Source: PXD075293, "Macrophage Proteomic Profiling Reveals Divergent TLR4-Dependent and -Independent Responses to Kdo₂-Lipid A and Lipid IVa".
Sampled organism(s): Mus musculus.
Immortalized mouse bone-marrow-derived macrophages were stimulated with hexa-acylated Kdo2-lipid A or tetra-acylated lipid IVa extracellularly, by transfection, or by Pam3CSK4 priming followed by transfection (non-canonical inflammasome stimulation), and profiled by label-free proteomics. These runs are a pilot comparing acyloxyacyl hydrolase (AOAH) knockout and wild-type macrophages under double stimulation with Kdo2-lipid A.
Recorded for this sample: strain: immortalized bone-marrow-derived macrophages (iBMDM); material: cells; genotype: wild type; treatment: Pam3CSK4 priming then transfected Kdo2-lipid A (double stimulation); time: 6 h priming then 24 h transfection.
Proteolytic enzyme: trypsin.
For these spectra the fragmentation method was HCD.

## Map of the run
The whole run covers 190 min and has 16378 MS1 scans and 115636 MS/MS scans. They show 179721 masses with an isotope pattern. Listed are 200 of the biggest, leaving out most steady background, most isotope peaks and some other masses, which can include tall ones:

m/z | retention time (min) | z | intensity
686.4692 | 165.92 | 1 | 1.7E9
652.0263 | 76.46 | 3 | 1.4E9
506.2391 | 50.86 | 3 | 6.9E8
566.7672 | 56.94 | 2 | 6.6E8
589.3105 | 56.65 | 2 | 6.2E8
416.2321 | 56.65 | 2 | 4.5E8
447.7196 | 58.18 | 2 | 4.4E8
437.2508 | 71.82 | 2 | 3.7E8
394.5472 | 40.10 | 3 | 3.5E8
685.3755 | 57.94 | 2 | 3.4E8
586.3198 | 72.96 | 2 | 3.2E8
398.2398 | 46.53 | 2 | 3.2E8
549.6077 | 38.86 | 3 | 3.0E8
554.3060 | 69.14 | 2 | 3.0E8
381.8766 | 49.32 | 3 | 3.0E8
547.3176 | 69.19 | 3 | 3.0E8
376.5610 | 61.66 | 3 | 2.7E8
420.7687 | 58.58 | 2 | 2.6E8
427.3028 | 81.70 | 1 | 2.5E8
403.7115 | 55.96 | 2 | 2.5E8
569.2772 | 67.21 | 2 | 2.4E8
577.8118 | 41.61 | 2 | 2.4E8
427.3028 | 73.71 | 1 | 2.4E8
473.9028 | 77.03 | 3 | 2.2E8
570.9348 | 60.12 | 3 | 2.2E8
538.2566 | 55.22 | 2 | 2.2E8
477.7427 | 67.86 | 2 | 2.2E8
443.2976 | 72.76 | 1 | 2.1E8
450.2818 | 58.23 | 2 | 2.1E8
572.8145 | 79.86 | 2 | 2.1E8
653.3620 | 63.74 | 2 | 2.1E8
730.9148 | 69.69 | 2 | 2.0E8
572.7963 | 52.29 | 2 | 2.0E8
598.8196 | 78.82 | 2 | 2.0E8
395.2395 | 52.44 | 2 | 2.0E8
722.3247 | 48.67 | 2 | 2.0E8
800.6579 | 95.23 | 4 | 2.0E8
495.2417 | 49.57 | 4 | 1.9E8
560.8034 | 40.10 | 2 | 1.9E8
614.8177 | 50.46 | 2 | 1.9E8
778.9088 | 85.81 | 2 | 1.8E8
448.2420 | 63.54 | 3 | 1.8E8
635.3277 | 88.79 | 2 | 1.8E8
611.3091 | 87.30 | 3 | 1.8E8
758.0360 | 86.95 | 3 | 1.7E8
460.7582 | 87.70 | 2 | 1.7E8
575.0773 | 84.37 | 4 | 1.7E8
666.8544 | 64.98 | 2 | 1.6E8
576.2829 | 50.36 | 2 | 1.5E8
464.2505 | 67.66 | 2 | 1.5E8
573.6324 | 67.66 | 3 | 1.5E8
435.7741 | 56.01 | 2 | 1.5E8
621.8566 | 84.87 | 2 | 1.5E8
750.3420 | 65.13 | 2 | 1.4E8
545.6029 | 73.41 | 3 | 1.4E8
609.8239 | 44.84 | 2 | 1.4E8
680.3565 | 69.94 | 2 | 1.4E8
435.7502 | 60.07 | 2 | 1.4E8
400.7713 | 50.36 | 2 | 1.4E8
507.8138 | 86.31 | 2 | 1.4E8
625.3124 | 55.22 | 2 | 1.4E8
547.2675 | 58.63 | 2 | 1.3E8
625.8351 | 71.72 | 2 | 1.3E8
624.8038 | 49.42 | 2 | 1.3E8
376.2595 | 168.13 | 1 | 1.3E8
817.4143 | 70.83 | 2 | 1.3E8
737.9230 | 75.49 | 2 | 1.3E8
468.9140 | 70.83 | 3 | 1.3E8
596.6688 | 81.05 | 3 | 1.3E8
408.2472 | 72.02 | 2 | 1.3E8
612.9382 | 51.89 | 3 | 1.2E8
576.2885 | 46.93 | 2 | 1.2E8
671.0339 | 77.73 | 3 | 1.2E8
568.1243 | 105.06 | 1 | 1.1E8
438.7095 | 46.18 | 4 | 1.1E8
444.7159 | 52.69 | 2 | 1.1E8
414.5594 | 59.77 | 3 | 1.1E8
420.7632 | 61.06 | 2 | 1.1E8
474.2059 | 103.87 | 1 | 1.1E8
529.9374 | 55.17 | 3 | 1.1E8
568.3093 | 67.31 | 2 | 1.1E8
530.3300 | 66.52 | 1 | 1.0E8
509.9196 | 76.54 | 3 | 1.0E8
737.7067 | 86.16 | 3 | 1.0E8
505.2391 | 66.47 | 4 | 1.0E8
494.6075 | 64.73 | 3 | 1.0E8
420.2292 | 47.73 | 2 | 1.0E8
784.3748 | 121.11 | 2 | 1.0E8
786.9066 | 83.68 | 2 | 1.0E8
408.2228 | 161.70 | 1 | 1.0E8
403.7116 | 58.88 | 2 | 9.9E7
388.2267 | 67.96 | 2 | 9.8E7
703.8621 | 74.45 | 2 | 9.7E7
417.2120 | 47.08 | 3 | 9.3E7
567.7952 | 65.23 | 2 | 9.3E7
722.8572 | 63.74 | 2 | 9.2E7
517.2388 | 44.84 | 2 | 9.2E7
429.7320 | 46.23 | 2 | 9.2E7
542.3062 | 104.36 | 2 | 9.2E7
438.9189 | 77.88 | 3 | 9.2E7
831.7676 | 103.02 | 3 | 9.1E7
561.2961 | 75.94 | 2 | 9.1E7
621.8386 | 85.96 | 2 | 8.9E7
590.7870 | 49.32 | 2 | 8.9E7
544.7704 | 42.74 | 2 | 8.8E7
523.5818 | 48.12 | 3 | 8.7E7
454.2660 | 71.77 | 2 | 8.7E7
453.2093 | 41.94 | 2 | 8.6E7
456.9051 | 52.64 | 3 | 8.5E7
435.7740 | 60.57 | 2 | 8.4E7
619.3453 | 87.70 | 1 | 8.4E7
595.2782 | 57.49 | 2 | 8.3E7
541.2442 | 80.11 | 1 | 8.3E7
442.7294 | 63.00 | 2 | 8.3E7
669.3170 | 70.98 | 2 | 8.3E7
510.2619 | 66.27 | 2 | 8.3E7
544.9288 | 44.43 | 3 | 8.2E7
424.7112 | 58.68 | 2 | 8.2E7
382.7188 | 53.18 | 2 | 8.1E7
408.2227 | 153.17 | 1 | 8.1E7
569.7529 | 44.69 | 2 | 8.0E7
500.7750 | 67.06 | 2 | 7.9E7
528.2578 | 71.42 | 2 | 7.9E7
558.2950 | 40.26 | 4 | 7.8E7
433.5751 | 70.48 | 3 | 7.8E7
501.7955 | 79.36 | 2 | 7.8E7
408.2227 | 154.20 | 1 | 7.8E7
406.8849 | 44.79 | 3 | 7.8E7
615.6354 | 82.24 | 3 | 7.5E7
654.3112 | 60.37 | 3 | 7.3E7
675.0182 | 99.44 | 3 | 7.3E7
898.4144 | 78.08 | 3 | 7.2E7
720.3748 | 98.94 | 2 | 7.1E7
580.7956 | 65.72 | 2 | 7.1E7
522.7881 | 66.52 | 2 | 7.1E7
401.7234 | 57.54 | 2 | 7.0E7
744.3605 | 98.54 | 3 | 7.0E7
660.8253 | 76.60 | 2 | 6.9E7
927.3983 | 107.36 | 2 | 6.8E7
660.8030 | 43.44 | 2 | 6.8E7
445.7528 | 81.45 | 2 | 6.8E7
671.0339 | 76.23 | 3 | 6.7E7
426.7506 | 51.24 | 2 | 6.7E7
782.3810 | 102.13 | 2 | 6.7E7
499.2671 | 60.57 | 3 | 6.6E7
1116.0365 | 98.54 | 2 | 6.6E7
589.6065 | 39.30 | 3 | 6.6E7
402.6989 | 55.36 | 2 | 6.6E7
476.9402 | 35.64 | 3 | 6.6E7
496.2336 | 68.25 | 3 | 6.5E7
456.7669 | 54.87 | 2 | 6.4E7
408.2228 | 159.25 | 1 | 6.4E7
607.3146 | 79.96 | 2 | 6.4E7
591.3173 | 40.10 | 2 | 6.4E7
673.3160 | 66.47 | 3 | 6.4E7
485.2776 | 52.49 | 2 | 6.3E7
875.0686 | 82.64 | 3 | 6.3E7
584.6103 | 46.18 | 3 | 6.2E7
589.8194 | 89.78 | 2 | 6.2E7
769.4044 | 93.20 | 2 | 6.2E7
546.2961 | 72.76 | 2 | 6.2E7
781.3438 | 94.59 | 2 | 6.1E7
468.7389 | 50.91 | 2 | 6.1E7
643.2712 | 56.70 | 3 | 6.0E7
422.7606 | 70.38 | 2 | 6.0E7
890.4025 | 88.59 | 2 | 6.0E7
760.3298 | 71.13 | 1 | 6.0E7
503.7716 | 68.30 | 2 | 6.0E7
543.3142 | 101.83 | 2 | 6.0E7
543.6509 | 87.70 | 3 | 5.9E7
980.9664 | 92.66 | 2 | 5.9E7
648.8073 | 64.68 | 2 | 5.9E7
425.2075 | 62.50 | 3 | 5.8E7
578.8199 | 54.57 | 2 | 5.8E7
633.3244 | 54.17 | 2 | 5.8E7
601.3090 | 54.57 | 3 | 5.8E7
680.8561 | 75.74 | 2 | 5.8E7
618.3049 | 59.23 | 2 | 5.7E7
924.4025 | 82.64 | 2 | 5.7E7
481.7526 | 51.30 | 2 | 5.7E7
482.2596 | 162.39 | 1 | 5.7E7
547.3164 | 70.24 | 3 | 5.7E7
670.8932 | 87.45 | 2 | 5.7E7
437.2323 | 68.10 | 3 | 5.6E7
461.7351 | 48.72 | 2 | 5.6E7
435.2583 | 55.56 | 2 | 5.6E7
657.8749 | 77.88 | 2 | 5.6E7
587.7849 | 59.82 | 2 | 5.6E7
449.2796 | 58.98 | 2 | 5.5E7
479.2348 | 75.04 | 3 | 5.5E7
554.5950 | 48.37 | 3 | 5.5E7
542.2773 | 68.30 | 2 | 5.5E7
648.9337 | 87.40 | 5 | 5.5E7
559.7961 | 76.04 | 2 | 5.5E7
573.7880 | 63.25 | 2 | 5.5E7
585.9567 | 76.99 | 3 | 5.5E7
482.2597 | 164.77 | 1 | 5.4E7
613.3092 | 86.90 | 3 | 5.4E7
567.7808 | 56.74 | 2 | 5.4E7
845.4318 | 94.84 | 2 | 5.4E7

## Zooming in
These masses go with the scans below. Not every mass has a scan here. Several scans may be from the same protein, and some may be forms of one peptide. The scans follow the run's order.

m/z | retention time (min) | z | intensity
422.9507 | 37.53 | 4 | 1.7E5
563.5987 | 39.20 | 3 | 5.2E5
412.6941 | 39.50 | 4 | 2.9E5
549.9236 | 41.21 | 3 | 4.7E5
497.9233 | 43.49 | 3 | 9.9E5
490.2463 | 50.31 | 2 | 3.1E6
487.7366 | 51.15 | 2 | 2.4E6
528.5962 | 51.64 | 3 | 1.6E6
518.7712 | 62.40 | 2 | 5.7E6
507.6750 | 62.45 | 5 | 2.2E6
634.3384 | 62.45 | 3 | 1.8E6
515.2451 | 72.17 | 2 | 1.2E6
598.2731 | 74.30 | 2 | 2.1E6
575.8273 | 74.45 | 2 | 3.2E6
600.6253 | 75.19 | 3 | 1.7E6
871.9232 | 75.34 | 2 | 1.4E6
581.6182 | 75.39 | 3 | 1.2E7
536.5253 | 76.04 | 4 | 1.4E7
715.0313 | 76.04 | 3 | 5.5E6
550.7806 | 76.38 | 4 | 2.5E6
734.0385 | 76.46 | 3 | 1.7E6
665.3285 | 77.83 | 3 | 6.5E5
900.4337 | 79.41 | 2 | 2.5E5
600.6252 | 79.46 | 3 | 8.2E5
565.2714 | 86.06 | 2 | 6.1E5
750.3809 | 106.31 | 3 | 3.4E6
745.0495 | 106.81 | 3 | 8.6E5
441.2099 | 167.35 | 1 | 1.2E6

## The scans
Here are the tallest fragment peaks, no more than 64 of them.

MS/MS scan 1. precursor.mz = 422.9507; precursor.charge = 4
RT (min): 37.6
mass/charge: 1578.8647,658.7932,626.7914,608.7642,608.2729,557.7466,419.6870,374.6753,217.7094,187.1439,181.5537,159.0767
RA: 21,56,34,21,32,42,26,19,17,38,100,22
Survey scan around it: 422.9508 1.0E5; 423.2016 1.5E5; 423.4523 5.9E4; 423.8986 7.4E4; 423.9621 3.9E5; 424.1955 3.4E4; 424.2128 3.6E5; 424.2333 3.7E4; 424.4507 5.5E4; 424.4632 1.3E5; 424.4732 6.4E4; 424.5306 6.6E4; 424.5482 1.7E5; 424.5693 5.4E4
Likeliest peptide: TGTITTFEHAH[Carbamidomethyl]NM[Oxidation]R (prob. 0.20); alternatively TGTITTFEH[Carbamidomethyl]AHNM[Oxidation]R (prob. 0.15); alternatively none of these (prob. 0.65)
Same sequence; the site is what is uncertain.
Peak assignments for the first candidate:
ion	m/z
b2	159.0767
y6(2+)	419.6870
y8(2+)	557.7466
y9(2+)	608.2729
y10-CH4SO(2+)	626.7914
y10(2+)	658.7932

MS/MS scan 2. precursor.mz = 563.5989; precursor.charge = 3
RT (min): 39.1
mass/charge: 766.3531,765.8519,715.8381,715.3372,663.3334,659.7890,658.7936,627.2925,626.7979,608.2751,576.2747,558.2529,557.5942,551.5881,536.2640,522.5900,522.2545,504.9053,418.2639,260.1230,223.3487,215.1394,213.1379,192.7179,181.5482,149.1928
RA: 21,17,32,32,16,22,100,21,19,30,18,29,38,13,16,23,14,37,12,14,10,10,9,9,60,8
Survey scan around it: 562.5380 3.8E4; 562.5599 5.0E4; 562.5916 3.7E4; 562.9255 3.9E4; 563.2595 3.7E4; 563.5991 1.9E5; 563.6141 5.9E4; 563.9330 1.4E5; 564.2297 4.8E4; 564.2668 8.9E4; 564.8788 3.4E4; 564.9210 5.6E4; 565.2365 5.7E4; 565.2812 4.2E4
Likeliest peptide: TGTITTFEH[Carbamidomethyl]AHNM[Oxidation]R (prob. 0.15); alternatively TGTITTFEHAH[Carbamidomethyl]NM[Oxidation]R (prob. 0.15); alternatively TGTITTFE[Carbamidomethyl]HAHNM[Oxidation]R (prob. 0.05); alternatively none of these (prob. 0.65)
Same sequence; the site is what is uncertain.
Peak assignments for the first candidate:
ion	m/z
internal-TI	215.1394
b3	260.1230
precursor-H2O(3+)	557.5942
y9(2+)	608.2751
y10-CH4SO(2+)	626.7979
b11(2+)	627.2925
y10(2+)	658.7936
y11(2+)	715.3372
y11(2+)+i	715.8381
y12(2+)	765.8519
y12(2+)+i	766.3531

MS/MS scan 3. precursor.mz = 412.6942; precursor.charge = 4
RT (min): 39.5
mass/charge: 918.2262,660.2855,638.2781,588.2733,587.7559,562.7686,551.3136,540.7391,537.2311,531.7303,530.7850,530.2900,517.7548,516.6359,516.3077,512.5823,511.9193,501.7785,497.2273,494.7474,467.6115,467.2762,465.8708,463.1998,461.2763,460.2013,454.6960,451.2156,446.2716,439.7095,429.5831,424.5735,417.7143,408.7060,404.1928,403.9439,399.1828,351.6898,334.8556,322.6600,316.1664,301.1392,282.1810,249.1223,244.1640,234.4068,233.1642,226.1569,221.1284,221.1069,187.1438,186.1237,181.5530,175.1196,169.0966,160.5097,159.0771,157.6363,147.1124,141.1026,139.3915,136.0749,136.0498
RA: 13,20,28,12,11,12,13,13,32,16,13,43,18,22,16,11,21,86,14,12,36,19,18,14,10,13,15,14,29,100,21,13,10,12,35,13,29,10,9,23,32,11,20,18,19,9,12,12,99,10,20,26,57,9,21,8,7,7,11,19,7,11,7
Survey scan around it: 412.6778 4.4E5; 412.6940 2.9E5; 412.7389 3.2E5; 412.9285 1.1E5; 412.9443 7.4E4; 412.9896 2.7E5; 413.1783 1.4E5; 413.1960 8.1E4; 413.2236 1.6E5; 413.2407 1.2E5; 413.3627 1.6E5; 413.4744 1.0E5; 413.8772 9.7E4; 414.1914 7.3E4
Likeliest peptide: TGTITTFEHAHNM[Dioxidation]R (prob. 0.40); alternatively none of these (prob. 0.60)
Peak assignments:
ion	m/z
b2	159.0771
y1	175.1196
y6(2+)	399.1828
y7-H2O(2+)	454.6960
b9(2+)	494.7474
y12(3+)	497.2273
y8(2+)	537.2311
y9(2+)	587.7559
y10(2+)	638.2781
y5	660.2855

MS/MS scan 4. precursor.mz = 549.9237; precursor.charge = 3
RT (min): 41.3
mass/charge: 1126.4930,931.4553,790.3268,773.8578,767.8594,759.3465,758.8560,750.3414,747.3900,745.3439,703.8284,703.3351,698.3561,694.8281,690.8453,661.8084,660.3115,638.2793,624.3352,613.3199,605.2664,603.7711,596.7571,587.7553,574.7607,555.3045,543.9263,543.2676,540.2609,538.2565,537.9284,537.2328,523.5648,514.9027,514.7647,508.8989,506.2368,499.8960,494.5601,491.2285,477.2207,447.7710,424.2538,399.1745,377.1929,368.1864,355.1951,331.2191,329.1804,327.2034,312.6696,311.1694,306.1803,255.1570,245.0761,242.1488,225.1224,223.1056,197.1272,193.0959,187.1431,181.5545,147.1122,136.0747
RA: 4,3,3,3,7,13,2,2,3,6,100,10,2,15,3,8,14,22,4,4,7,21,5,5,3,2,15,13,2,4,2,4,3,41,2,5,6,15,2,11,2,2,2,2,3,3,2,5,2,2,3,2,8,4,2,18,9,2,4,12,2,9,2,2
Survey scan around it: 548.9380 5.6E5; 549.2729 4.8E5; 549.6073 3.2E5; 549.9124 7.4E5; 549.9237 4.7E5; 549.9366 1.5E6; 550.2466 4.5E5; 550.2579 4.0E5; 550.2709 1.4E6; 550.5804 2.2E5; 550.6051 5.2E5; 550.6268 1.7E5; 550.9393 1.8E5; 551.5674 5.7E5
Likeliest peptide: TGTITTFEH[Oxidation]AHNM[Oxidation]R (prob. 0.25); alternatively TGTITTFEHAH[Oxidation]NM[Oxidation]R (prob. 0.10); alternatively none of these (prob. 0.65)
Same sequence; the site is what is uncertain.
Peak assignments for the first candidate:
ion	m/z
b4-H2O	355.1951
y6(2+)	399.1745
y8(2+)	537.2328
b10(2+)	538.2565
y9(2+)	587.7553
y10(2+)	638.2793
y11(2+)	694.8281
y12(2+)	745.3439
y13(2+)	773.8578

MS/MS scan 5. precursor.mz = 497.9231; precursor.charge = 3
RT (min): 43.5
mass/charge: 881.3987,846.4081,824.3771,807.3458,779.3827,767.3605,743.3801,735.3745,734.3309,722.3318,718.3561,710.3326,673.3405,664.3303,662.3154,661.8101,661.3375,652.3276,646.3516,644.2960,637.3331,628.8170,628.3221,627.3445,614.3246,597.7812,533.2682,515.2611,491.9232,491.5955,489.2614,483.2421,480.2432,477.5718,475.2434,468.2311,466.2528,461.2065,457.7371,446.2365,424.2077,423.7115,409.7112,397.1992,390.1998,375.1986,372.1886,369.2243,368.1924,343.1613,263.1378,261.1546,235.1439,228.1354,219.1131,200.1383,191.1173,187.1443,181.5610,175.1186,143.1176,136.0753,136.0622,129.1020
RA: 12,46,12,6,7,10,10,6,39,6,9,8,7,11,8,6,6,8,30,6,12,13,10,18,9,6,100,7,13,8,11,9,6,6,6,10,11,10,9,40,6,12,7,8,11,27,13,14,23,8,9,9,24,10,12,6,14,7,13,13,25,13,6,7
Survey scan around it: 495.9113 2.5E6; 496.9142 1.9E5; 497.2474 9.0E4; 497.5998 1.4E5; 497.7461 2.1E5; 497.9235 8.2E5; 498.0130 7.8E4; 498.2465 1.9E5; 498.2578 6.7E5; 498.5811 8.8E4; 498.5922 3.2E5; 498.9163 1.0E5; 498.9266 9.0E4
Likeliest peptide: FAAK[Carbamidomethyl]GEGQLSAAER (prob. 0.45); alternatively FAAKGE[Carbamidomethyl]GQLSAAER (prob. 0.25); alternatively none of these (prob. 0.30)
Same sequence; the site is what is uncertain.
Peak assignments for the first candidate:
ion	m/z
y1	175.1186
a2	191.1173
b2	219.1131
internal-K[Carbamidomethyl]GE	372.1886
y3	375.1986
b8(2+)	423.7115
y4	446.2365
b9(2+)	480.2432
precursor-H2O(3+)	491.9232
b5-NH3	515.2611
y5	533.2682
y12-H2O(2+)	628.3221
y12-NH3(2+)	628.8170
y12(2+)	637.3331
b6-NH3	644.2960
y6	646.3516
b6	661.3375
y13-NH3(2+)	664.3303
b7	718.3561
b8	846.4081

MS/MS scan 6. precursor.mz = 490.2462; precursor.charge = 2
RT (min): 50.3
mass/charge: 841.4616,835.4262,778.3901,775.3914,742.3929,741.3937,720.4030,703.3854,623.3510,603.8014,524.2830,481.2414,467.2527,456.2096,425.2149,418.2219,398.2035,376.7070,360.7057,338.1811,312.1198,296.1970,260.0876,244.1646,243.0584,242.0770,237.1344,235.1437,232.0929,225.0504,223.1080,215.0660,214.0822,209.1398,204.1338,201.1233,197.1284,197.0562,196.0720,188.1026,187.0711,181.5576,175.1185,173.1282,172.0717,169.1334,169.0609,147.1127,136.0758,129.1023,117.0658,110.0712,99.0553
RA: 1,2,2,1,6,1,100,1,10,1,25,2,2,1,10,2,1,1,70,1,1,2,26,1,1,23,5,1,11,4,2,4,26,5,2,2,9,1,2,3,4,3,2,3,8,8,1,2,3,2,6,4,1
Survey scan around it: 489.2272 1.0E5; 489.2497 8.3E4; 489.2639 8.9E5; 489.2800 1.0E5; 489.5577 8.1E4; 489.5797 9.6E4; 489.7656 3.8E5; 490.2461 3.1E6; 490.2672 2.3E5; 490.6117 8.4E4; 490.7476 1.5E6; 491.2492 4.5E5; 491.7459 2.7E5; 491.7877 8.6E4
Likeliest peptide: [Carbamidomethyl]-SDPVVSYR (prob. 0.85); alternatively none of these (prob. 0.15)
Peak assignments:
ion	m/z
a1	117.0658
immonium Y	136.0758
internal-PV-CO	169.1334
y1	175.1185
internal-PV	197.1284
a2	232.0929
b2-H2O	242.0770
b2	260.0876
internal-PVV	296.1970
y2	338.1811
y6(2+)	360.7057
y7(2+)	418.2219
y3	425.2149
b4	456.2096
precursor-H2O(2+)	481.2414
y4	524.2830
y5	623.3510
y6-NH3	703.3854
y6	720.4030
y7	835.4262

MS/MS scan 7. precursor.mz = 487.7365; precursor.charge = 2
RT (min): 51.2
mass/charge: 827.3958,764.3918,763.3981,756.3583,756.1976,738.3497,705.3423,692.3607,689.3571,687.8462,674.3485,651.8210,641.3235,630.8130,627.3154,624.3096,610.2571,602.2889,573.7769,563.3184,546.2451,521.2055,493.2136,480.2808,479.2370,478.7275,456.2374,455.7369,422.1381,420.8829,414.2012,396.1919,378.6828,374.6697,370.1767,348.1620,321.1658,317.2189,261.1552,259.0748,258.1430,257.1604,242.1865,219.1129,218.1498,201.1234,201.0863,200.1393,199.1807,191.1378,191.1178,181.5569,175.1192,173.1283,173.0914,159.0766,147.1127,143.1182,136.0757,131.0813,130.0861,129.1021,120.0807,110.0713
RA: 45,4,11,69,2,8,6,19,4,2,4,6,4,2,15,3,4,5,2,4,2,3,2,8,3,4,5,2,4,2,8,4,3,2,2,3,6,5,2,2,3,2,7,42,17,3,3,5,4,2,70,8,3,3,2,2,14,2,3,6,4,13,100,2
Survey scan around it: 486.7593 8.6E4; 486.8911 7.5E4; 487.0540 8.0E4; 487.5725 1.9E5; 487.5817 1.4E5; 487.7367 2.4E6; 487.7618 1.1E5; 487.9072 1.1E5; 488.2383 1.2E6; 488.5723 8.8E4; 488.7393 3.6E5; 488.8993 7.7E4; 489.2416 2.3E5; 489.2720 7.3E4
Likeliest peptide: FAEM[Oxidation]YVAK (prob. 0.99)
Peak assignments:
ion	m/z
immonium F	120.0807
y1-H2O	129.1021
y1-NH3	130.0861
immonium Y	136.0757
y1	147.1127
internal-AE-CO	173.0914
a2	191.1178
y2-H2O	200.1393
internal-AE	201.0863
y2-NH3	201.1234
y2	218.1498
b2	219.1129
y3	317.2189
y6(2+)	378.6828
y7(2+)	414.2012
precursor-CH4SO(2+)	455.7369
precursor-H2O(2+)	478.7275
y4	480.2808
y5-CH4SO	563.3184
y5	627.3154
y6-CH4SO	692.3607
y6-H2O	738.3497
y6	756.3583
y7-CH4SO	763.3981
y7	827.3958

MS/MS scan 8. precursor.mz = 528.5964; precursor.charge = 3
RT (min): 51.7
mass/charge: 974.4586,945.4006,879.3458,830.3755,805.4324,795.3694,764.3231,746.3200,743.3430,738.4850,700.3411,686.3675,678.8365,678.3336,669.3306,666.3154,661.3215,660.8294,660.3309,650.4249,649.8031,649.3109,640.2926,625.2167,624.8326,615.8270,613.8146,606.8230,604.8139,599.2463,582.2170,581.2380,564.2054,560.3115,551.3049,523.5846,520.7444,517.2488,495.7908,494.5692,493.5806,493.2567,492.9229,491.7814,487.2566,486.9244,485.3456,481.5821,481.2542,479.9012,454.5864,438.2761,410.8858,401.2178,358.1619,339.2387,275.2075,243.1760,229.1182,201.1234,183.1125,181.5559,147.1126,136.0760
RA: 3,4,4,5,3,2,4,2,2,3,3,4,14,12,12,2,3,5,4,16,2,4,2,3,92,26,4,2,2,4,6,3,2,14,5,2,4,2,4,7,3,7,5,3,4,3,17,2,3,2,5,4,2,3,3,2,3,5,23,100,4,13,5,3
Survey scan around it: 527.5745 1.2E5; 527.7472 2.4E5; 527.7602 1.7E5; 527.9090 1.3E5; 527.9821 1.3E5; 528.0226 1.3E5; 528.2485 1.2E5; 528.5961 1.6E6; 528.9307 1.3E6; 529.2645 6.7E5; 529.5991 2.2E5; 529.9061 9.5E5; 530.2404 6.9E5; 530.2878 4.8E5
Likeliest peptide: DLEEDH[Oxidation]AC[Carbamidomethyl]IPIKK (prob. 0.60); alternatively none of these (prob. 0.40)
Peak assignments:
ion	m/z
y1	147.1126
a2	201.1234
b2	229.1182
y4(2+)	243.1760
y2	275.2075
internal-PIK	339.2387
b3	358.1619
y4	485.3456
y8(2+)	491.7814
y10-H2O(2+)	604.8139
y10(2+)	613.8146
y11-H2O(2+)	669.3306
y11(2+)	678.3336
y11(2+)+i	678.8365

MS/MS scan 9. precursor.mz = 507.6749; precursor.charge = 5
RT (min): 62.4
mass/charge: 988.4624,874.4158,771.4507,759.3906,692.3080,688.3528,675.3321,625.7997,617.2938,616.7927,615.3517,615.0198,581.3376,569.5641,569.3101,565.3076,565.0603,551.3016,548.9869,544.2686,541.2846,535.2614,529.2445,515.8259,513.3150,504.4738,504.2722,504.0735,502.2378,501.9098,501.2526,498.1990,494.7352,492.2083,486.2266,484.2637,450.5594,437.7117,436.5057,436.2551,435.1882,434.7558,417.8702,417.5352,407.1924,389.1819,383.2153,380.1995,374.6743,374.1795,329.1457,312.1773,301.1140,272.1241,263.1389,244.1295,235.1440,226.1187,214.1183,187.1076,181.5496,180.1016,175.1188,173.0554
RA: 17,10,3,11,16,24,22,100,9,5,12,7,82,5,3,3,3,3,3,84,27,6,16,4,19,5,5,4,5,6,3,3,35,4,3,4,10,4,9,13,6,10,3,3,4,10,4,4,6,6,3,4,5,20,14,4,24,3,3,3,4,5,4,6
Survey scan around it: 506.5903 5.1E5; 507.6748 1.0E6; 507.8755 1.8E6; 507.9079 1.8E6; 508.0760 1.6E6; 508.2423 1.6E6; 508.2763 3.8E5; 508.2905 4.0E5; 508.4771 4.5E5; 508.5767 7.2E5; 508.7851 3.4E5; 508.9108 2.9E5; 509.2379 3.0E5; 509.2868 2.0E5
Likeliest peptide: no confident match

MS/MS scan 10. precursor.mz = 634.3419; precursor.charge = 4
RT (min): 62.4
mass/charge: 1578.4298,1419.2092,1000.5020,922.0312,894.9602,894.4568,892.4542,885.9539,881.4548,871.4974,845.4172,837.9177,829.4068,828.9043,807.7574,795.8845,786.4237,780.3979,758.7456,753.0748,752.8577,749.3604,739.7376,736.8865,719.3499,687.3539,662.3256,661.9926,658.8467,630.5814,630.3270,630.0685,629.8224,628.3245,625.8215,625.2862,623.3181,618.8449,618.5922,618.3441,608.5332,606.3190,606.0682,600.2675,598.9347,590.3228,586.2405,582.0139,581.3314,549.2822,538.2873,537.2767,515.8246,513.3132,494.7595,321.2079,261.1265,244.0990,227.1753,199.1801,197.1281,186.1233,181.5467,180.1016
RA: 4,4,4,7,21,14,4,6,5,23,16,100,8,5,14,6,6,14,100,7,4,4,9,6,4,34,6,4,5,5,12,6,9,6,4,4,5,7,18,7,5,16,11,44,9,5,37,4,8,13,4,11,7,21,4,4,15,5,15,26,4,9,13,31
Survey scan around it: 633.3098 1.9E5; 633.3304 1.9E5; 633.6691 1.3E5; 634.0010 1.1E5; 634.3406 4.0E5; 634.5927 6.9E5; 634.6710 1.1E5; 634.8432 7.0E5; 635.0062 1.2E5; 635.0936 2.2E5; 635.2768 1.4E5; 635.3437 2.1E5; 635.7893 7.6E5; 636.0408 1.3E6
Likeliest peptide: IM[Oxidation]GPNYTPGK[Carbamidomethyl]KEDLYLKPIQR (prob. 0.15); alternatively IM[Oxidation]GPNYTPGKK[Carbamidomethyl]EDLYLKPIQR (prob. 0.15); alternatively IM[Oxidation]GPNYTPGKKE[Carbamidomethyl]DLYLKPIQR (prob. 0.05); alternatively IM[Oxidation]GPNYTPGKKED[Carbamidomethyl]LYLKPIQR (prob. 0.05); alternatively none of these (prob. 0.60)
Same sequence; the site is what is uncertain.
Peak assignments for the first candidate:
ion	m/z
b2-CH4SO	197.1281
b2	261.1265
y5(2+)	321.2079
y4	513.3132
y8(2+)	515.8246
y14(3+)	581.3314
y20(4+)	606.0682
y20(4+)+i	606.3190
precursor-CH4SO(4+)	618.3441
precursor-CH4SO(4+)+i	618.5922
precursor-CH4SO(4+)+2i	618.8449
y18(3+)	739.7376
b13(2+)	752.8577
y19(3+)	758.7456
y20(3+)	807.7574
y14(2+)	871.4974
y15(2+)	922.0312

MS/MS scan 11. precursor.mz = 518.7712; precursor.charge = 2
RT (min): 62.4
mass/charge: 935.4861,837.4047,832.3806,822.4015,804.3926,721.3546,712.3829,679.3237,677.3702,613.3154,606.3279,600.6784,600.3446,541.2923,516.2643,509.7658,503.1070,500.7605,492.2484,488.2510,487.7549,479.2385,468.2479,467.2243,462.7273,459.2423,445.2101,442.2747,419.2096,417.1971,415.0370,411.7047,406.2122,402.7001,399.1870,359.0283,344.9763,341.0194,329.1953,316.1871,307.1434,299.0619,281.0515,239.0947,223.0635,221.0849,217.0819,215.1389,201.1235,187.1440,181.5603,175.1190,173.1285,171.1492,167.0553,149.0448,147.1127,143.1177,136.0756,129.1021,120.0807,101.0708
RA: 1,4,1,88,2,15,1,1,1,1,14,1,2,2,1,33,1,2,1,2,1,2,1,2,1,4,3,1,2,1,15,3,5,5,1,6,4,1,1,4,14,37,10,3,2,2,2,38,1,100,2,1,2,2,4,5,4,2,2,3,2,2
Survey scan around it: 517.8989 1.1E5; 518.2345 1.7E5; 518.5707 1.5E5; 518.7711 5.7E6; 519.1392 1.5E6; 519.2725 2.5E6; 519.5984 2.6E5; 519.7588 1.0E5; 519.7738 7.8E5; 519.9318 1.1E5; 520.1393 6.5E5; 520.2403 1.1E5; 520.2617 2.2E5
Likeliest peptide: TLTDSLVC[Carbamidomethyl]K (prob. 0.99)
Peak assignments:
ion	m/z
y1-H2O	129.1021
y1	147.1127
internal-SL-CO	173.1285
a2	187.1440
internal-SL	201.1235
b2	215.1389
internal-TD	217.0819
y2	307.1434
b3	316.1871
y7-H2O(2+)	402.7001
y3	406.2122
y7(2+)	411.7047
internal-LTDS	417.1971
y8-H2O(2+)	459.2423
y8(2+)	468.2479
precursor-H2O(2+)	509.7658
y5	606.3279
b6-H2O	613.3154
b7-H2O	712.3829
y6	721.3546
y7-H2O	804.3926
y7	822.4015
y8	935.4861

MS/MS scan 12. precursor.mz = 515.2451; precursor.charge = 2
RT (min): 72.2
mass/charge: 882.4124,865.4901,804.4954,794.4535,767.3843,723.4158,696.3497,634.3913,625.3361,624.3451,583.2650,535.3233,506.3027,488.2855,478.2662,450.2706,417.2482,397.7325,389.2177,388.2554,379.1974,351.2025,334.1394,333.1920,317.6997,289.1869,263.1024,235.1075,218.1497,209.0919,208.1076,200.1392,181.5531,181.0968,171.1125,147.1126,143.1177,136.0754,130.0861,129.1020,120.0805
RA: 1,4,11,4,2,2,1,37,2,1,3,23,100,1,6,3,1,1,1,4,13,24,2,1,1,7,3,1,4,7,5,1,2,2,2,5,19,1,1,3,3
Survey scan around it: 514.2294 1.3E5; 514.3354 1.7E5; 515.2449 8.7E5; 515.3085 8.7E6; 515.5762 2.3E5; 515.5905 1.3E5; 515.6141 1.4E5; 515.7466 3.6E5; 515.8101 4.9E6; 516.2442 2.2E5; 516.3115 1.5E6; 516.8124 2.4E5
Likeliest peptide: FDAIM[Oxidation]NFR (prob. 0.75); alternatively none of these (prob. 0.25)
Peak assignments:
ion	m/z
immonium F	120.0805
a2	235.1075
b2	263.1024
b3	334.1394
y4	583.2650
y5	696.3497
y6	767.3843
y7	882.4124

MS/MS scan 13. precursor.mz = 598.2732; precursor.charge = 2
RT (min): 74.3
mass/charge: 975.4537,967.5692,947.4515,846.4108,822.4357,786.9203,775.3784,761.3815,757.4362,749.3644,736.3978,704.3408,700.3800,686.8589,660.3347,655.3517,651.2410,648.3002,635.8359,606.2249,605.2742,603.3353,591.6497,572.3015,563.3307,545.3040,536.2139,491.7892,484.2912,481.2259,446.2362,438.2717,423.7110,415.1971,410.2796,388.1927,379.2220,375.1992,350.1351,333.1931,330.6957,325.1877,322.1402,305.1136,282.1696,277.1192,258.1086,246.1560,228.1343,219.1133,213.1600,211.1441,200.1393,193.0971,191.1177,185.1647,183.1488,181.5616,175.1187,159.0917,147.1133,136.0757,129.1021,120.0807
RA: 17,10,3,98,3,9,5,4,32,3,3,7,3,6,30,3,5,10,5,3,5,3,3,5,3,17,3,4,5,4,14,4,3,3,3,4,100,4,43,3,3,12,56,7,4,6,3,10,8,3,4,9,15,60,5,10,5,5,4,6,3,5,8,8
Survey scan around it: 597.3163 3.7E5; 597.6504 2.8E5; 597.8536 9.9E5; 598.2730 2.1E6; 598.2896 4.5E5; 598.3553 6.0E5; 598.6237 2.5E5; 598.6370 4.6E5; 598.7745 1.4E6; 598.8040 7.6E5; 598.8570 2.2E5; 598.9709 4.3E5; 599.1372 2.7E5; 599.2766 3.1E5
Likeliest peptide: [Carbamidomethyl]-YEWDVAEAR (prob. 0.85); alternatively none of these (prob. 0.15)
Peak assignments:
ion	m/z
immonium Y	136.0757
immonium W	159.0917
y1	175.1187
a1	193.0971
y2	246.1560
a2	322.1402
b2	350.1351
y3	375.1992
y7-NH3(2+)	415.1971
y7(2+)	423.7110
y4	446.2362
b3	536.2139
y5	545.3040
b4	651.2410
y6	660.3347
y7	846.4108
y8	975.4537

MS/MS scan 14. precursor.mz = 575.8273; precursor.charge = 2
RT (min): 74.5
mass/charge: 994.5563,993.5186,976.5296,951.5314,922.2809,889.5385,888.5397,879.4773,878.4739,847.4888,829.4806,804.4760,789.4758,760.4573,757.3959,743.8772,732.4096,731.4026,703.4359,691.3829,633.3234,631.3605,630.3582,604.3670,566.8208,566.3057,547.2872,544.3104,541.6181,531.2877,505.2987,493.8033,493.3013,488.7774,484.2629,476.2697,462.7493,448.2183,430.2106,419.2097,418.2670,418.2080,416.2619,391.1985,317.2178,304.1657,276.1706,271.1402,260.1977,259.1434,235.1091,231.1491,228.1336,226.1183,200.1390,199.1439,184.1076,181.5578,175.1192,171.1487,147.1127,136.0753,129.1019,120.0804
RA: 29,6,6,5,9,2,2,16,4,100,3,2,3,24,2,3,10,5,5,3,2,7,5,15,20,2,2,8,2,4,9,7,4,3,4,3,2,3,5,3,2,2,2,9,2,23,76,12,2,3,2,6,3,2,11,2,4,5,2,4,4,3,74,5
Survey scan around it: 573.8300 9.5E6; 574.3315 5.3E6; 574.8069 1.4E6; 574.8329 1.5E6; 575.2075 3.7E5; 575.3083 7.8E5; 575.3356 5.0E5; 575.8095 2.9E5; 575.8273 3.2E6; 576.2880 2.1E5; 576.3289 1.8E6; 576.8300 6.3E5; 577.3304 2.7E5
Likeliest peptide: [Carbamidomethyl]-VFSGVVSTGLK (prob. 0.85); alternatively none of these (prob. 0.15)
Peak assignments:
ion	m/z
immonium F	120.0804
a1	129.1019
y1	147.1127
internal-VV-CO	171.1487
internal-VV	199.1439
internal-FS	235.1091
y2	260.1977
a2	276.1706
b2	304.1657
y3	317.2178
b3	391.1985
y4	418.2670
b4-H2O	430.2106
b4	448.2183
y10-H2O(2+)	488.7774
y5	505.2987
b5	547.2872
precursor-H2O(2+)	566.8208
y6	604.3670
y7	703.4359
y8	760.4573
y9-H2O	829.4806
y9	847.4888
y10	994.5563

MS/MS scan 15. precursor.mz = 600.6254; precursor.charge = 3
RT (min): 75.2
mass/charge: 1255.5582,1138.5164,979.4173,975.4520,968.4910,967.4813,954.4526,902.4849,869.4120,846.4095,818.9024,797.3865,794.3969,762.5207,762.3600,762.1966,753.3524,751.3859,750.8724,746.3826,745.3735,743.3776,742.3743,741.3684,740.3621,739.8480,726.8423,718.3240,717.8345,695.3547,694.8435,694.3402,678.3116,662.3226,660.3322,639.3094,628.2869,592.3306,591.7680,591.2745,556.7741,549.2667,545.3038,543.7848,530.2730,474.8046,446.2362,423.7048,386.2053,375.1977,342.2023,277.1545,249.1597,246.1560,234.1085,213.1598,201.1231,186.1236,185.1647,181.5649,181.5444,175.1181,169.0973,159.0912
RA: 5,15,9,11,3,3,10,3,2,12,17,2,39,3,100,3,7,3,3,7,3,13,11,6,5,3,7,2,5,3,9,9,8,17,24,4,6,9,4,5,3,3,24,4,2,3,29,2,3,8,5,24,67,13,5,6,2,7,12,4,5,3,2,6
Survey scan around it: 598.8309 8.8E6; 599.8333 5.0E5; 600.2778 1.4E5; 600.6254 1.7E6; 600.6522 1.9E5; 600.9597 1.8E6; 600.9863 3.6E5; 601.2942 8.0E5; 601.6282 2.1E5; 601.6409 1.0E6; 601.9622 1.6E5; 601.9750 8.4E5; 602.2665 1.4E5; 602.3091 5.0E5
Relative to scan 13, this peptide measures about 604.32 Da heavier. Recurring here: that scan's y2, y3, y4, y5, y6, y7, y7(2+) and y8. Shifted by that mass: that scan's b2 to 954.4526 (b7 here), b4 to 1255.5582 (b9 here).
Likeliest peptide: YLAEK[Carbamidomethyl]YEWDVAEAR (prob. 0.85); alternatively none of these (prob. 0.15)
Peak assignments:
ion	m/z
immonium W	159.0912
y1	175.1181
y2	246.1560
a2	249.1597
b2	277.1545
y3	375.1977
internal-AEK[Carbamidomethyl]	386.2053
y7(2+)	423.7048
y4	446.2362
y5	545.3038
internal-AEK[Carbamidomethyl]Y	549.2667
b9(2+)	628.2869
y6	660.3322
y10(2+)	662.3226
y11-H2O(2+)	717.8345
y11-NH3(2+)	718.3240
y11(2+)	726.8423
y12-H2O(2+)	753.3524
y12(2+)	762.3600
y13(2+)	818.9024
y7	846.4095
b7	954.4526
y8	975.4520
y9	1138.5164
b9	1255.5582

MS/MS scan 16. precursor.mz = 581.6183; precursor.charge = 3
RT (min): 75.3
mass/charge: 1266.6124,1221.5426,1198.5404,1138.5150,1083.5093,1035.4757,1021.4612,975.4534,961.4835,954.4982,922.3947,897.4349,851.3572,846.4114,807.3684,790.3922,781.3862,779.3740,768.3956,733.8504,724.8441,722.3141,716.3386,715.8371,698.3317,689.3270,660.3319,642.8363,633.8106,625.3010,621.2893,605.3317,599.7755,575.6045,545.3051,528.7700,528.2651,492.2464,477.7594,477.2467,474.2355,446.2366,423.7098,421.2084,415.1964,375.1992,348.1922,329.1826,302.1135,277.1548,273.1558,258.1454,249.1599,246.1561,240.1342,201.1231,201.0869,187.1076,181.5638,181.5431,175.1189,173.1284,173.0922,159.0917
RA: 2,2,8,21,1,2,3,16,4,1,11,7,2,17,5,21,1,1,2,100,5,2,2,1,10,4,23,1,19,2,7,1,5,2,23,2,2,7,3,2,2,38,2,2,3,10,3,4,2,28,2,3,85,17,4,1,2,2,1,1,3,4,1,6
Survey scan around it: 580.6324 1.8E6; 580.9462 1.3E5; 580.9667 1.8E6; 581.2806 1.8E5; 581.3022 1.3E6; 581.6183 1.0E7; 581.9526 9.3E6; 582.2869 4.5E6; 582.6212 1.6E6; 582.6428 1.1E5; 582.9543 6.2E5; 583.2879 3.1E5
Against scan 15, the neutral mass is about 57.02 Da lighter. Shared peaks include scan 15's y3, y4, y5, y6, y7, y7(2+), y8 and y9. Shifted by that mass, divided by the ion's charge: scan 15's b7 to 897.4349, b9 to 1198.5404, b9(2+) to 599.7755, y10(2+) to 633.8106, y11(2+) to 698.3317.
Likeliest peptide: YLAEKYEWDVAEAR (prob. 0.99)
Peak assignments:
ion	m/z
immonium W	159.0917
internal-AE-CO	173.0922
y1	175.1189
internal-AE	201.0869
internal-EK-H2O	240.1342
y2	246.1561
a2	249.1599
internal-EK	258.1454
y5(2+)	273.1558
b2	277.1548
internal-WD	302.1135
internal-AEK	329.1826
b3	348.1922
y3	375.1992
y7-NH3(2+)	415.1964
internal-EKY	421.2084
y7(2+)	423.7098
y4	446.2366
internal-AEKY	492.2464
y5	545.3051
b9(2+)	599.7755
b5	605.3317
y10-NH3(2+)	625.3010
y10(2+)	633.8106
y6	660.3319
y11-H2O(2+)	689.3270
y11(2+)	698.3317
y12-H2O(2+)	724.8441
y12(2+)	733.8504
b6	768.3956
y13-H2O(2+)	781.3862
y13(2+)	790.3922
y7	846.4114
b7	897.4349
y8	975.4534
b8	1083.5093
y9	1138.5150
b9	1198.5404
y10	1266.6124

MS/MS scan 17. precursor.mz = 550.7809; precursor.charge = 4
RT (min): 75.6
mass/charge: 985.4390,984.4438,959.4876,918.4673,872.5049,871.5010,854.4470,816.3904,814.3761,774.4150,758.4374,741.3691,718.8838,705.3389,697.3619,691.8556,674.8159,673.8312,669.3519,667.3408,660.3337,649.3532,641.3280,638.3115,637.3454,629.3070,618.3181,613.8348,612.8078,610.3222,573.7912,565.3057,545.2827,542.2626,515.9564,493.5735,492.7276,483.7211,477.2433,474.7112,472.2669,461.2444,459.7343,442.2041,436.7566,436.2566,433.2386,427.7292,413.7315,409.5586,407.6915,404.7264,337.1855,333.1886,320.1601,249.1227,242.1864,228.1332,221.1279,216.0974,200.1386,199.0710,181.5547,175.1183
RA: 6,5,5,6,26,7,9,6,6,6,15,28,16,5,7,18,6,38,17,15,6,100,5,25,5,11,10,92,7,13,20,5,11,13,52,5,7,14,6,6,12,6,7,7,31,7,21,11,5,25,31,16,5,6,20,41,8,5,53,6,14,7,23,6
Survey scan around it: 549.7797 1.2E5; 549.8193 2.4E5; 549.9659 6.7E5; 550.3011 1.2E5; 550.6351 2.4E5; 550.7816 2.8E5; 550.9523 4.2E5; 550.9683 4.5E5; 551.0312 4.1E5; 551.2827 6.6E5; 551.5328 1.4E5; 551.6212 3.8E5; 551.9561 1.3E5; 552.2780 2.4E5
Likeliest peptide: ARPFPDGLAEDIDK[Carbamidomethyl]GEVSAR (prob. 0.45); alternatively ARPFPDGLAEDID[Carbamidomethyl]KGEVSAR (prob. 0.15); alternatively ARPFPDGLAEDIDKGE[Carbamidomethyl]VSAR (prob. 0.10); alternatively none of these (prob. 0.30)
Same sequence; the site is what is uncertain.
Peak assignments for the first candidate:
ion	m/z
y1	175.1183
y3	333.1886
b8(2+)	427.7292
y8(2+)	459.7343
b4	472.2669
y10(2+)	573.7912
y6	618.3181
y11-H2O(2+)	629.3070
y11(2+)	638.3115
y12(2+)	673.8312
b7	741.3691
y15(2+)	816.3904
b8	854.4470
y8	918.4673

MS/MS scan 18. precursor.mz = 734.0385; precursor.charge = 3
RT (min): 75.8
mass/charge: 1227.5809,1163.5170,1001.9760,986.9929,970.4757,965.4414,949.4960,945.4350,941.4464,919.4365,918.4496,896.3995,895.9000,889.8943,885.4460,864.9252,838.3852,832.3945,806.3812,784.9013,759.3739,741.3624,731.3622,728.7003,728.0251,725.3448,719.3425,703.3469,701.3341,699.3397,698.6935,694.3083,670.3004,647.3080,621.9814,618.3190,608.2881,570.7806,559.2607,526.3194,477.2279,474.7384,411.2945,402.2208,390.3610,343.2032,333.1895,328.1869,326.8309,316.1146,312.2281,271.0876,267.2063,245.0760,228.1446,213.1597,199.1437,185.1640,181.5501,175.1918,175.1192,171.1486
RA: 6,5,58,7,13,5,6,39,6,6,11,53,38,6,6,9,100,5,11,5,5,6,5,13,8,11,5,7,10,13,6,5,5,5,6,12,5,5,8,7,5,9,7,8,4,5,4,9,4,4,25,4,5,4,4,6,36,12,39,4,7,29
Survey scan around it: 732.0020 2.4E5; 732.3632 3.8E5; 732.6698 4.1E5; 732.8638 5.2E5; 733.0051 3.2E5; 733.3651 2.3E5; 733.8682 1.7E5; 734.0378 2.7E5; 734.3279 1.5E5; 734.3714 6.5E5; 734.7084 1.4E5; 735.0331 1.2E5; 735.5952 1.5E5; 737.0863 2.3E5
Likeliest peptide: ARPFPDGLAEDIDK[Carbamidomethyl]GEVSAR (prob. 0.30); alternatively ARPFPDGLAEDIDKGE[Carbamidomethyl]VSAR (prob. 0.05); alternatively none of these (prob. 0.65)
Same sequence; the site is what is uncertain.
Peak assignments for the first candidate:
ion	m/z
y1	175.1192
b2	228.1446
y3	333.1895
y7(2+)	402.2208
y6	618.3190
b13(2+)	699.3397
precursor-H2O(3+)	728.0251
b7	741.3624
y16(2+)	864.9252
y8	918.4496
y18(2+)	986.9929

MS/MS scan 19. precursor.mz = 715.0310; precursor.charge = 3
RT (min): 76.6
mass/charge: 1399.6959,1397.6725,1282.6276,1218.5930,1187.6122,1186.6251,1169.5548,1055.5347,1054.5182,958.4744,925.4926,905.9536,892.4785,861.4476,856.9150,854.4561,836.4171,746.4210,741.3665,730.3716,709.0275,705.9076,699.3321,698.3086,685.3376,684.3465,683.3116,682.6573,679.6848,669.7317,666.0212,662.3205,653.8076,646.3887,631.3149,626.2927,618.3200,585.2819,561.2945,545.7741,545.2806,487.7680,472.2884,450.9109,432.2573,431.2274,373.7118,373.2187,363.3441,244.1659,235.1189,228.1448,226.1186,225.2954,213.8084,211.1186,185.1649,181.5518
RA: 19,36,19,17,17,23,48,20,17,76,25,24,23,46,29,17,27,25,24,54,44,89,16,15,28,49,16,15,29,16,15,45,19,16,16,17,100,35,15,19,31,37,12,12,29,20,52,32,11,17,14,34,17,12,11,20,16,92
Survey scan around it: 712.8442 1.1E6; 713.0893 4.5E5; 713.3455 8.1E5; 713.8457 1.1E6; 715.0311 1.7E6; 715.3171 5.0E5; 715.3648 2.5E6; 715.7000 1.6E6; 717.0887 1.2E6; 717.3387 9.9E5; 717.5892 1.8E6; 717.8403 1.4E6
Likeliest peptide: ARPFPDGLAEDIDKGEVSAR (prob. 0.99)
Peak assignments:
ion	m/z
b2-NH3	211.1186
b2	228.1448
y7(2+)	373.7118
y8(2+)	431.2274
y4	432.2573
y9(2+)	487.7680
y10(2+)	545.2806
y5	561.2945
b11(2+)	585.2819
y6	618.3200
b6	684.3465
b13(2+)	699.3321
precursor-H2O(3+)	709.0275
y14(2+)	730.3716
b7	741.3665
y7	746.4210
y16(2+)	836.4171
b8	854.4561
y8	861.4476
b17(2+)	905.9536
b9	925.4926
y18(2+)	958.4744
b10	1054.5182
b11	1169.5548
y11	1218.5930
b12	1282.6276
b13	1397.6725

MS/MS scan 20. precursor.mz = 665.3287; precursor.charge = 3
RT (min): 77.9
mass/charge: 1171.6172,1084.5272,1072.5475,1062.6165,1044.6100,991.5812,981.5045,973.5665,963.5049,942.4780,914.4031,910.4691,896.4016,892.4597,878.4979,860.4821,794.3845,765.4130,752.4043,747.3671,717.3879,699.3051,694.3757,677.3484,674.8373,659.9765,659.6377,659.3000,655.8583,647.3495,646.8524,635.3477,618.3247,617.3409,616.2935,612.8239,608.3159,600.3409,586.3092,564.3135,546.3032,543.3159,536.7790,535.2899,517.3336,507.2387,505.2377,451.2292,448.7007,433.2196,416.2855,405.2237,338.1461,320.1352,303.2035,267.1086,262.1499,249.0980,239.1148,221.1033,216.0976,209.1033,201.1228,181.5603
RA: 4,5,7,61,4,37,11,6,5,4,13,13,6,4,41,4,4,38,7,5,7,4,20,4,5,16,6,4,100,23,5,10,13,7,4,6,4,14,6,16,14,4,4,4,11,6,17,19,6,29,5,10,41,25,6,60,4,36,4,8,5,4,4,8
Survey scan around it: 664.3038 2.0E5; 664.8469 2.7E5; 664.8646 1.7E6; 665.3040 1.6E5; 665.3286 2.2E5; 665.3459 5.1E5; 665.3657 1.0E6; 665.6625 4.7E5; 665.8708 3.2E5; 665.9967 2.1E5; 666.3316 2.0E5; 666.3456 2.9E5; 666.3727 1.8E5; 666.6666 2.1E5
Likeliest peptide: not identified

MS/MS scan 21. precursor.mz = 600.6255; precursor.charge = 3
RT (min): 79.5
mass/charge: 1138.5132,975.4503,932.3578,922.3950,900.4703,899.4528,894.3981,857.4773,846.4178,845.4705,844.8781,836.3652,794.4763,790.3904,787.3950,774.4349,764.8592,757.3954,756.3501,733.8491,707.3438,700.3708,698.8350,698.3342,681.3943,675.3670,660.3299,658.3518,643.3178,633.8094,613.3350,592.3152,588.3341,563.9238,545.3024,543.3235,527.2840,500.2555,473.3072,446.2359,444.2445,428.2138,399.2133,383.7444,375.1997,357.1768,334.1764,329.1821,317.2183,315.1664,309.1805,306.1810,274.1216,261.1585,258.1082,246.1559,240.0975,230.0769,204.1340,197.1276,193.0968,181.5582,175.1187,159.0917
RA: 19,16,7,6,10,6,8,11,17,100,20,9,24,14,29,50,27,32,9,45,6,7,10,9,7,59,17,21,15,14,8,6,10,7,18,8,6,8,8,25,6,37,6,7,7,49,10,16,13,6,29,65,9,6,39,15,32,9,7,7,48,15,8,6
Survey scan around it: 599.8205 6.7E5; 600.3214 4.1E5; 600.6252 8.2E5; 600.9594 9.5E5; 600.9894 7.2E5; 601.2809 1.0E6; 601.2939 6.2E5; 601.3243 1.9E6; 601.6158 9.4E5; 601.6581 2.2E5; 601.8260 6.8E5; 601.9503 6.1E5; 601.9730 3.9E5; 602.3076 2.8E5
The same precursor as scan 15, but 4 min later. A modification may sit on another residue here, which would move the fragments between the two sites. Shared peaks include scan 15's y2, y3, y4, y5, y6, y7, y8 and y9.
Likeliest peptide: [Carbamidomethyl]-YLAEKYEWDVAEAR (prob. 0.85); alternatively none of these (prob. 0.15)
Peak assignments:
ion	m/z
immonium W	159.0917
y1	175.1187
a1	193.0968
y2	246.1559
a2	306.1810
internal-AEK	329.1821
b2	334.1764
y3	375.1997
y4	446.2359
y5	545.3024
y10(2+)	633.8094
y6	660.3299
y11(2+)	698.3342
y11(2+)+i	698.8350
y12(2+)	733.8491
y13(2+)	790.3904
y7	846.4178
y8	975.4503
y9	1138.5132

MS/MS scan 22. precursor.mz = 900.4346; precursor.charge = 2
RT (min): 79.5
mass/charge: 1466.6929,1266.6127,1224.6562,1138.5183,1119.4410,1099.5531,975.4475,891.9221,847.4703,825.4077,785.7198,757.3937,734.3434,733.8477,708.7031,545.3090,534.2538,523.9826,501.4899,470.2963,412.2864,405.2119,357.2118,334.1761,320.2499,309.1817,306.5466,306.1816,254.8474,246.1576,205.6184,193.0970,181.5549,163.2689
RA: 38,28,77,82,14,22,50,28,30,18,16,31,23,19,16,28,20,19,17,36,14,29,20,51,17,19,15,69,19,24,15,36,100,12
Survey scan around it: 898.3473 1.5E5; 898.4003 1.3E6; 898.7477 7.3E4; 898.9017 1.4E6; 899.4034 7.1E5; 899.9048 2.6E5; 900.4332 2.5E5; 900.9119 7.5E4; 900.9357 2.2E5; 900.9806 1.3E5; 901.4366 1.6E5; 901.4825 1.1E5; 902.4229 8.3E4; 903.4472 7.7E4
Same neutral mass as scan 21, in a different charge state and at about the same time. Recurring here: scan 21's b2, y2, y5, y8, y9 and y12(2+).
Likeliest peptide: [Carbamidomethyl]-YLAEKYEWDVAEAR (prob. 0.60); alternatively none of these (prob. 0.40)
Peak assignments:
ion	m/z
a1	193.0970
y2	246.1576
a2	306.1816
b2	334.1761
b3	405.2119
b4	534.2538
y5	545.3090
y12(2+)	733.8477
y12(2+)+i	734.3434
b6	825.4077
precursor-NH3(2+)	891.9221
y8	975.4475
y9	1138.5183
y10	1266.6127
y12	1466.6929

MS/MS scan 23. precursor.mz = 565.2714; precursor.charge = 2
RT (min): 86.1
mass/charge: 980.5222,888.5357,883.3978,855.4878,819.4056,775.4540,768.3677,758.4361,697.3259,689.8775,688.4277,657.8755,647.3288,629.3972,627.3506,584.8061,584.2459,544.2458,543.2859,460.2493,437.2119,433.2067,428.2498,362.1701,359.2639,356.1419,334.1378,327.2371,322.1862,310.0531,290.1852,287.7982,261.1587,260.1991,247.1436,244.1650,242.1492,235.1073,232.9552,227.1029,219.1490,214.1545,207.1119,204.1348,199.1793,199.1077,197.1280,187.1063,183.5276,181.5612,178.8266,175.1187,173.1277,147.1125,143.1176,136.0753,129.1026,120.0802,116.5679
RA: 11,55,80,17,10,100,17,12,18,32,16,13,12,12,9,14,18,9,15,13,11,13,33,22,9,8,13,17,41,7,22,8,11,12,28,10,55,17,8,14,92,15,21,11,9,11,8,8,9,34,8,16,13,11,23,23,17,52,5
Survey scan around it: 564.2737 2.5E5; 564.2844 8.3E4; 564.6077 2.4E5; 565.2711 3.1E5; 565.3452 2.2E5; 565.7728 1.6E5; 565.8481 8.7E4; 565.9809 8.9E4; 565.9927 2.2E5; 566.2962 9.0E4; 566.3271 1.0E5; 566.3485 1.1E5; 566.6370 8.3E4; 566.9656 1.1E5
Likeliest peptide: VFDAIM[Oxidation]N[Deamidated]FR (prob. 0.99)
Peak assignments:
ion	m/z
immonium F	120.0802
y1	175.1187
a2	219.1490
b2	247.1436
y2	322.1862
internal-FDA	334.1378
b3	362.1701
b4	433.2067
y3	437.2119
y4	584.2459
y5	697.3259
y6	768.3677
y7	883.3978

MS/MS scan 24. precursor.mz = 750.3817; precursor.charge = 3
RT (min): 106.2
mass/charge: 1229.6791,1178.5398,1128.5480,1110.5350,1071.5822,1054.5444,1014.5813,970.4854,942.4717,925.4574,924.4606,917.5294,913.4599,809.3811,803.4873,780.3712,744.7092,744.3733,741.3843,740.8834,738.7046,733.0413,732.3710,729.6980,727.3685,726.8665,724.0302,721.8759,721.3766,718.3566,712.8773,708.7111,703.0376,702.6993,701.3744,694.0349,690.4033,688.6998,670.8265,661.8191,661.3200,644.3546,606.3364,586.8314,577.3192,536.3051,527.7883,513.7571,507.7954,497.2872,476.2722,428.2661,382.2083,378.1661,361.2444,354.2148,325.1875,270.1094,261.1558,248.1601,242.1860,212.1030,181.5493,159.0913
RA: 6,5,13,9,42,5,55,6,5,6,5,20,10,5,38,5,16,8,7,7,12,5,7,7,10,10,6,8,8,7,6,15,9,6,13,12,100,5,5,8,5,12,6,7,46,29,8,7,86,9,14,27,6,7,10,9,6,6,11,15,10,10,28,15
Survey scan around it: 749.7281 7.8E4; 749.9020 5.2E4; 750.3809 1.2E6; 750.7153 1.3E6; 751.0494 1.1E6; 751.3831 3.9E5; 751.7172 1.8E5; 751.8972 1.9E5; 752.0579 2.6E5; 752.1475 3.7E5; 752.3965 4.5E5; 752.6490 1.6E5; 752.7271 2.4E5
Likeliest peptide: KIWC[Carbamidomethyl]FGP[Oxidation]DGTGPNILTDITK (prob. 0.35); alternatively KIW[Oxidation]C[Carbamidomethyl]FGPDGTGPNILTDITK (prob. 0.25); alternatively none of these (prob. 0.40)
Same sequence; the site is what is uncertain.
Peak assignments for the first candidate:
ion	m/z
immonium W	159.0913
internal-PN	212.1030
b2	242.1860
y2	248.1601
internal-PNI	325.1875
y3	361.2444
internal-GPNI	382.2083
b3	428.2661
y4	476.2722
y9(2+)	507.7954
y10-NH3(2+)	527.7883
y10(2+)	536.3051
y5	577.3192
y11(2+)	586.8314
y12-H2O(2+)	606.3364
y6	690.4033
precursor-H2O(3+)	744.3733
precursor-NH3(3+)	744.7092
b14(2+)	780.3712
y7	803.4873
y8	917.5294
y9	1014.5813
b10	1178.5398
y12	1229.6791

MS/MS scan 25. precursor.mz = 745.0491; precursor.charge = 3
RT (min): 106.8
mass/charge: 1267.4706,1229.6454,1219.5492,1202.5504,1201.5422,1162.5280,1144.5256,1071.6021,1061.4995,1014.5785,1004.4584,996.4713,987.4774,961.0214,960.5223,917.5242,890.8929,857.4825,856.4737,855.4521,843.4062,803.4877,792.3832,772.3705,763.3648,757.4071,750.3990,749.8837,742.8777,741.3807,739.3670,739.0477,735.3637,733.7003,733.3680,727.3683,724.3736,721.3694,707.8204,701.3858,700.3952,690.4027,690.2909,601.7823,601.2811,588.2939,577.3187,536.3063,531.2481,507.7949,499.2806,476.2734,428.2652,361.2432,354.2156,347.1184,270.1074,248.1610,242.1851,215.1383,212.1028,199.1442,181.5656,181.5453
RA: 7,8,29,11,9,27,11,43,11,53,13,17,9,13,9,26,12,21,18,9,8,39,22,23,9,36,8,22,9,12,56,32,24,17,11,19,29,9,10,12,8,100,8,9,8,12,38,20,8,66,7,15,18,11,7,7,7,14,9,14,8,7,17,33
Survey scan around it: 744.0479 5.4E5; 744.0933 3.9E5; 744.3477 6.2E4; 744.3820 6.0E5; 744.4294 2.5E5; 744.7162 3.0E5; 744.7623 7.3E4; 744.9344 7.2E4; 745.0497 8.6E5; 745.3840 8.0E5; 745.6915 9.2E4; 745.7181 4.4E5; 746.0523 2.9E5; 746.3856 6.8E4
Likeliest peptide: KIWC[Carbamidomethyl]FGPDGTGPNILTDITK (prob. 0.99)
Peak assignments:
ion	m/z
internal-PN	212.1028
internal-LT	215.1383
b2	242.1851
y2	248.1610
internal-GPD	270.1074
internal-WC[Carbamidomethyl]	347.1184
y3	361.2432
b3	428.2652
y4	476.2734
y9-NH3(2+)	499.2806
y9(2+)	507.7949
b9(2+)	531.2481
y10(2+)	536.3063
y5	577.3187
b4	588.2939
b11-H2O(2+)	601.2811
b11-H2O(2+)+i	601.7823
y6	690.4027
y14(2+)	721.3694
b5	735.3637
precursor-H2O(3+)	739.0477
precursor-NH3(3+)	739.3670
y15-NH3(2+)	741.3807
y15(2+)	749.8837
b14-H2O(2+)	763.3648
b14(2+)	772.3705
b6	792.3832
y7	803.4877
y8	917.5242
y18-H2O(2+)	987.4774
y18(2+)	996.4713
b8	1004.4584
y9	1014.5785
b9	1061.4995
y10	1071.6021
b10-H2O	1144.5256
b10	1162.5280
b11-H2O	1201.5422
b11-H2O+i	1202.5504
b11	1219.5492

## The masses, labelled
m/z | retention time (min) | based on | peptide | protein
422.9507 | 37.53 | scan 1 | TGTITTFEHAH[Carbamidomethyl]NM[Oxidation]R (only a guess) | Eef2, if the peptide is right
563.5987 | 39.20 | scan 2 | TGTITTFEH[Carbamidomethyl]AHNM[Oxidation]R (only a guess) | Eef2, if the peptide is right
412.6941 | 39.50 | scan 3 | TGTITTFEHAHNM[Dioxidation]R (only a guess) | Eef2, if the peptide is right
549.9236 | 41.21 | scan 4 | TGTITTFEH[Oxidation]AHNM[Oxidation]R (only a guess) | Eef2, if the peptide is right
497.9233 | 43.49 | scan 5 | FAAK[Carbamidomethyl]GEGQLSAAER (only a guess) | Eef2, if the peptide is right
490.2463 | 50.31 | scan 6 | [Carbamidomethyl]-SDPVVSYR | Eef2
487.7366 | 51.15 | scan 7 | FAEM[Oxidation]YVAK | Eef2
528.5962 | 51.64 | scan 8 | DLEEDH[Oxidation]AC[Carbamidomethyl]IPIKK (uncertain) | Eef2, if the peptide is right
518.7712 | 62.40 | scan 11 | TLTDSLVC[Carbamidomethyl]K | Eef2
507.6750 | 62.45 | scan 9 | unlabelled | -
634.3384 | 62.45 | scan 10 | IM[Oxidation]GPNYTPGK[Carbamidomethyl]KEDLYLKPIQR (only a guess) | Eef2, if the peptide is right
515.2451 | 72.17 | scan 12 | FDAIM[Oxidation]NFR (uncertain) | Eef2, if the peptide is right
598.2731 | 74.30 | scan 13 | [Carbamidomethyl]-YEWDVAEAR | Eef2
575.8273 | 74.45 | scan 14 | [Carbamidomethyl]-VFSGVVSTGLK | Eef2
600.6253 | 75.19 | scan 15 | YLAEK[Carbamidomethyl]YEWDVAEAR | Eef2
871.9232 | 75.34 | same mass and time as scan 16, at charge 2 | YLAEKYEWDVAEAR | Eef2
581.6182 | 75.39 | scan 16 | YLAEKYEWDVAEAR | Eef2
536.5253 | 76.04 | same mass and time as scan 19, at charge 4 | ARPFPDGLAEDIDKGEVSAR | Eef2
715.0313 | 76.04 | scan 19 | ARPFPDGLAEDIDKGEVSAR | Eef2
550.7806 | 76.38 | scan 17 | ARPFPDGLAEDIDK[Carbamidomethyl]GEVSAR (only a guess) | Eef2, if the peptide is right
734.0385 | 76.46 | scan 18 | ARPFPDGLAEDIDK[Carbamidomethyl]GEVSAR (only a guess) | Eef2, if the peptide is right
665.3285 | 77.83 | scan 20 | unlabelled | -
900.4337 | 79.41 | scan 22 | [Carbamidomethyl]-YLAEKYEWDVAEAR (uncertain) | Eef2, if the peptide is right
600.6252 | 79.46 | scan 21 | [Carbamidomethyl]-YLAEKYEWDVAEAR | Eef2
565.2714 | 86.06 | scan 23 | VFDAIM[Oxidation]N[Deamidated]FR | Eef2
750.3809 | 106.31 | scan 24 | KIWC[Carbamidomethyl]FGP[Oxidation]DGTGPNILTDITK (only a guess) | Eef2, if the peptide is right
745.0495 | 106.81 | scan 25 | KIWC[Carbamidomethyl]FGPDGTGPNILTDITK | Eef2
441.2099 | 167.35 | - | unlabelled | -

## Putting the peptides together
- Scans 6, 7, 11, 13, 14, 15, 16, 19, 21, 23 and 25: 9 peptides of Elongation factor 2 (Eef2, P58252). These scans cover residues 34-42, 228-235, 300-308, 416-426, 573-580, 606-625 and 634-667 of its 858 residues. Scans 1, 2, 3, 4, 5, 8, 10, 12, 17, 18, 22 and 24 may belong here too.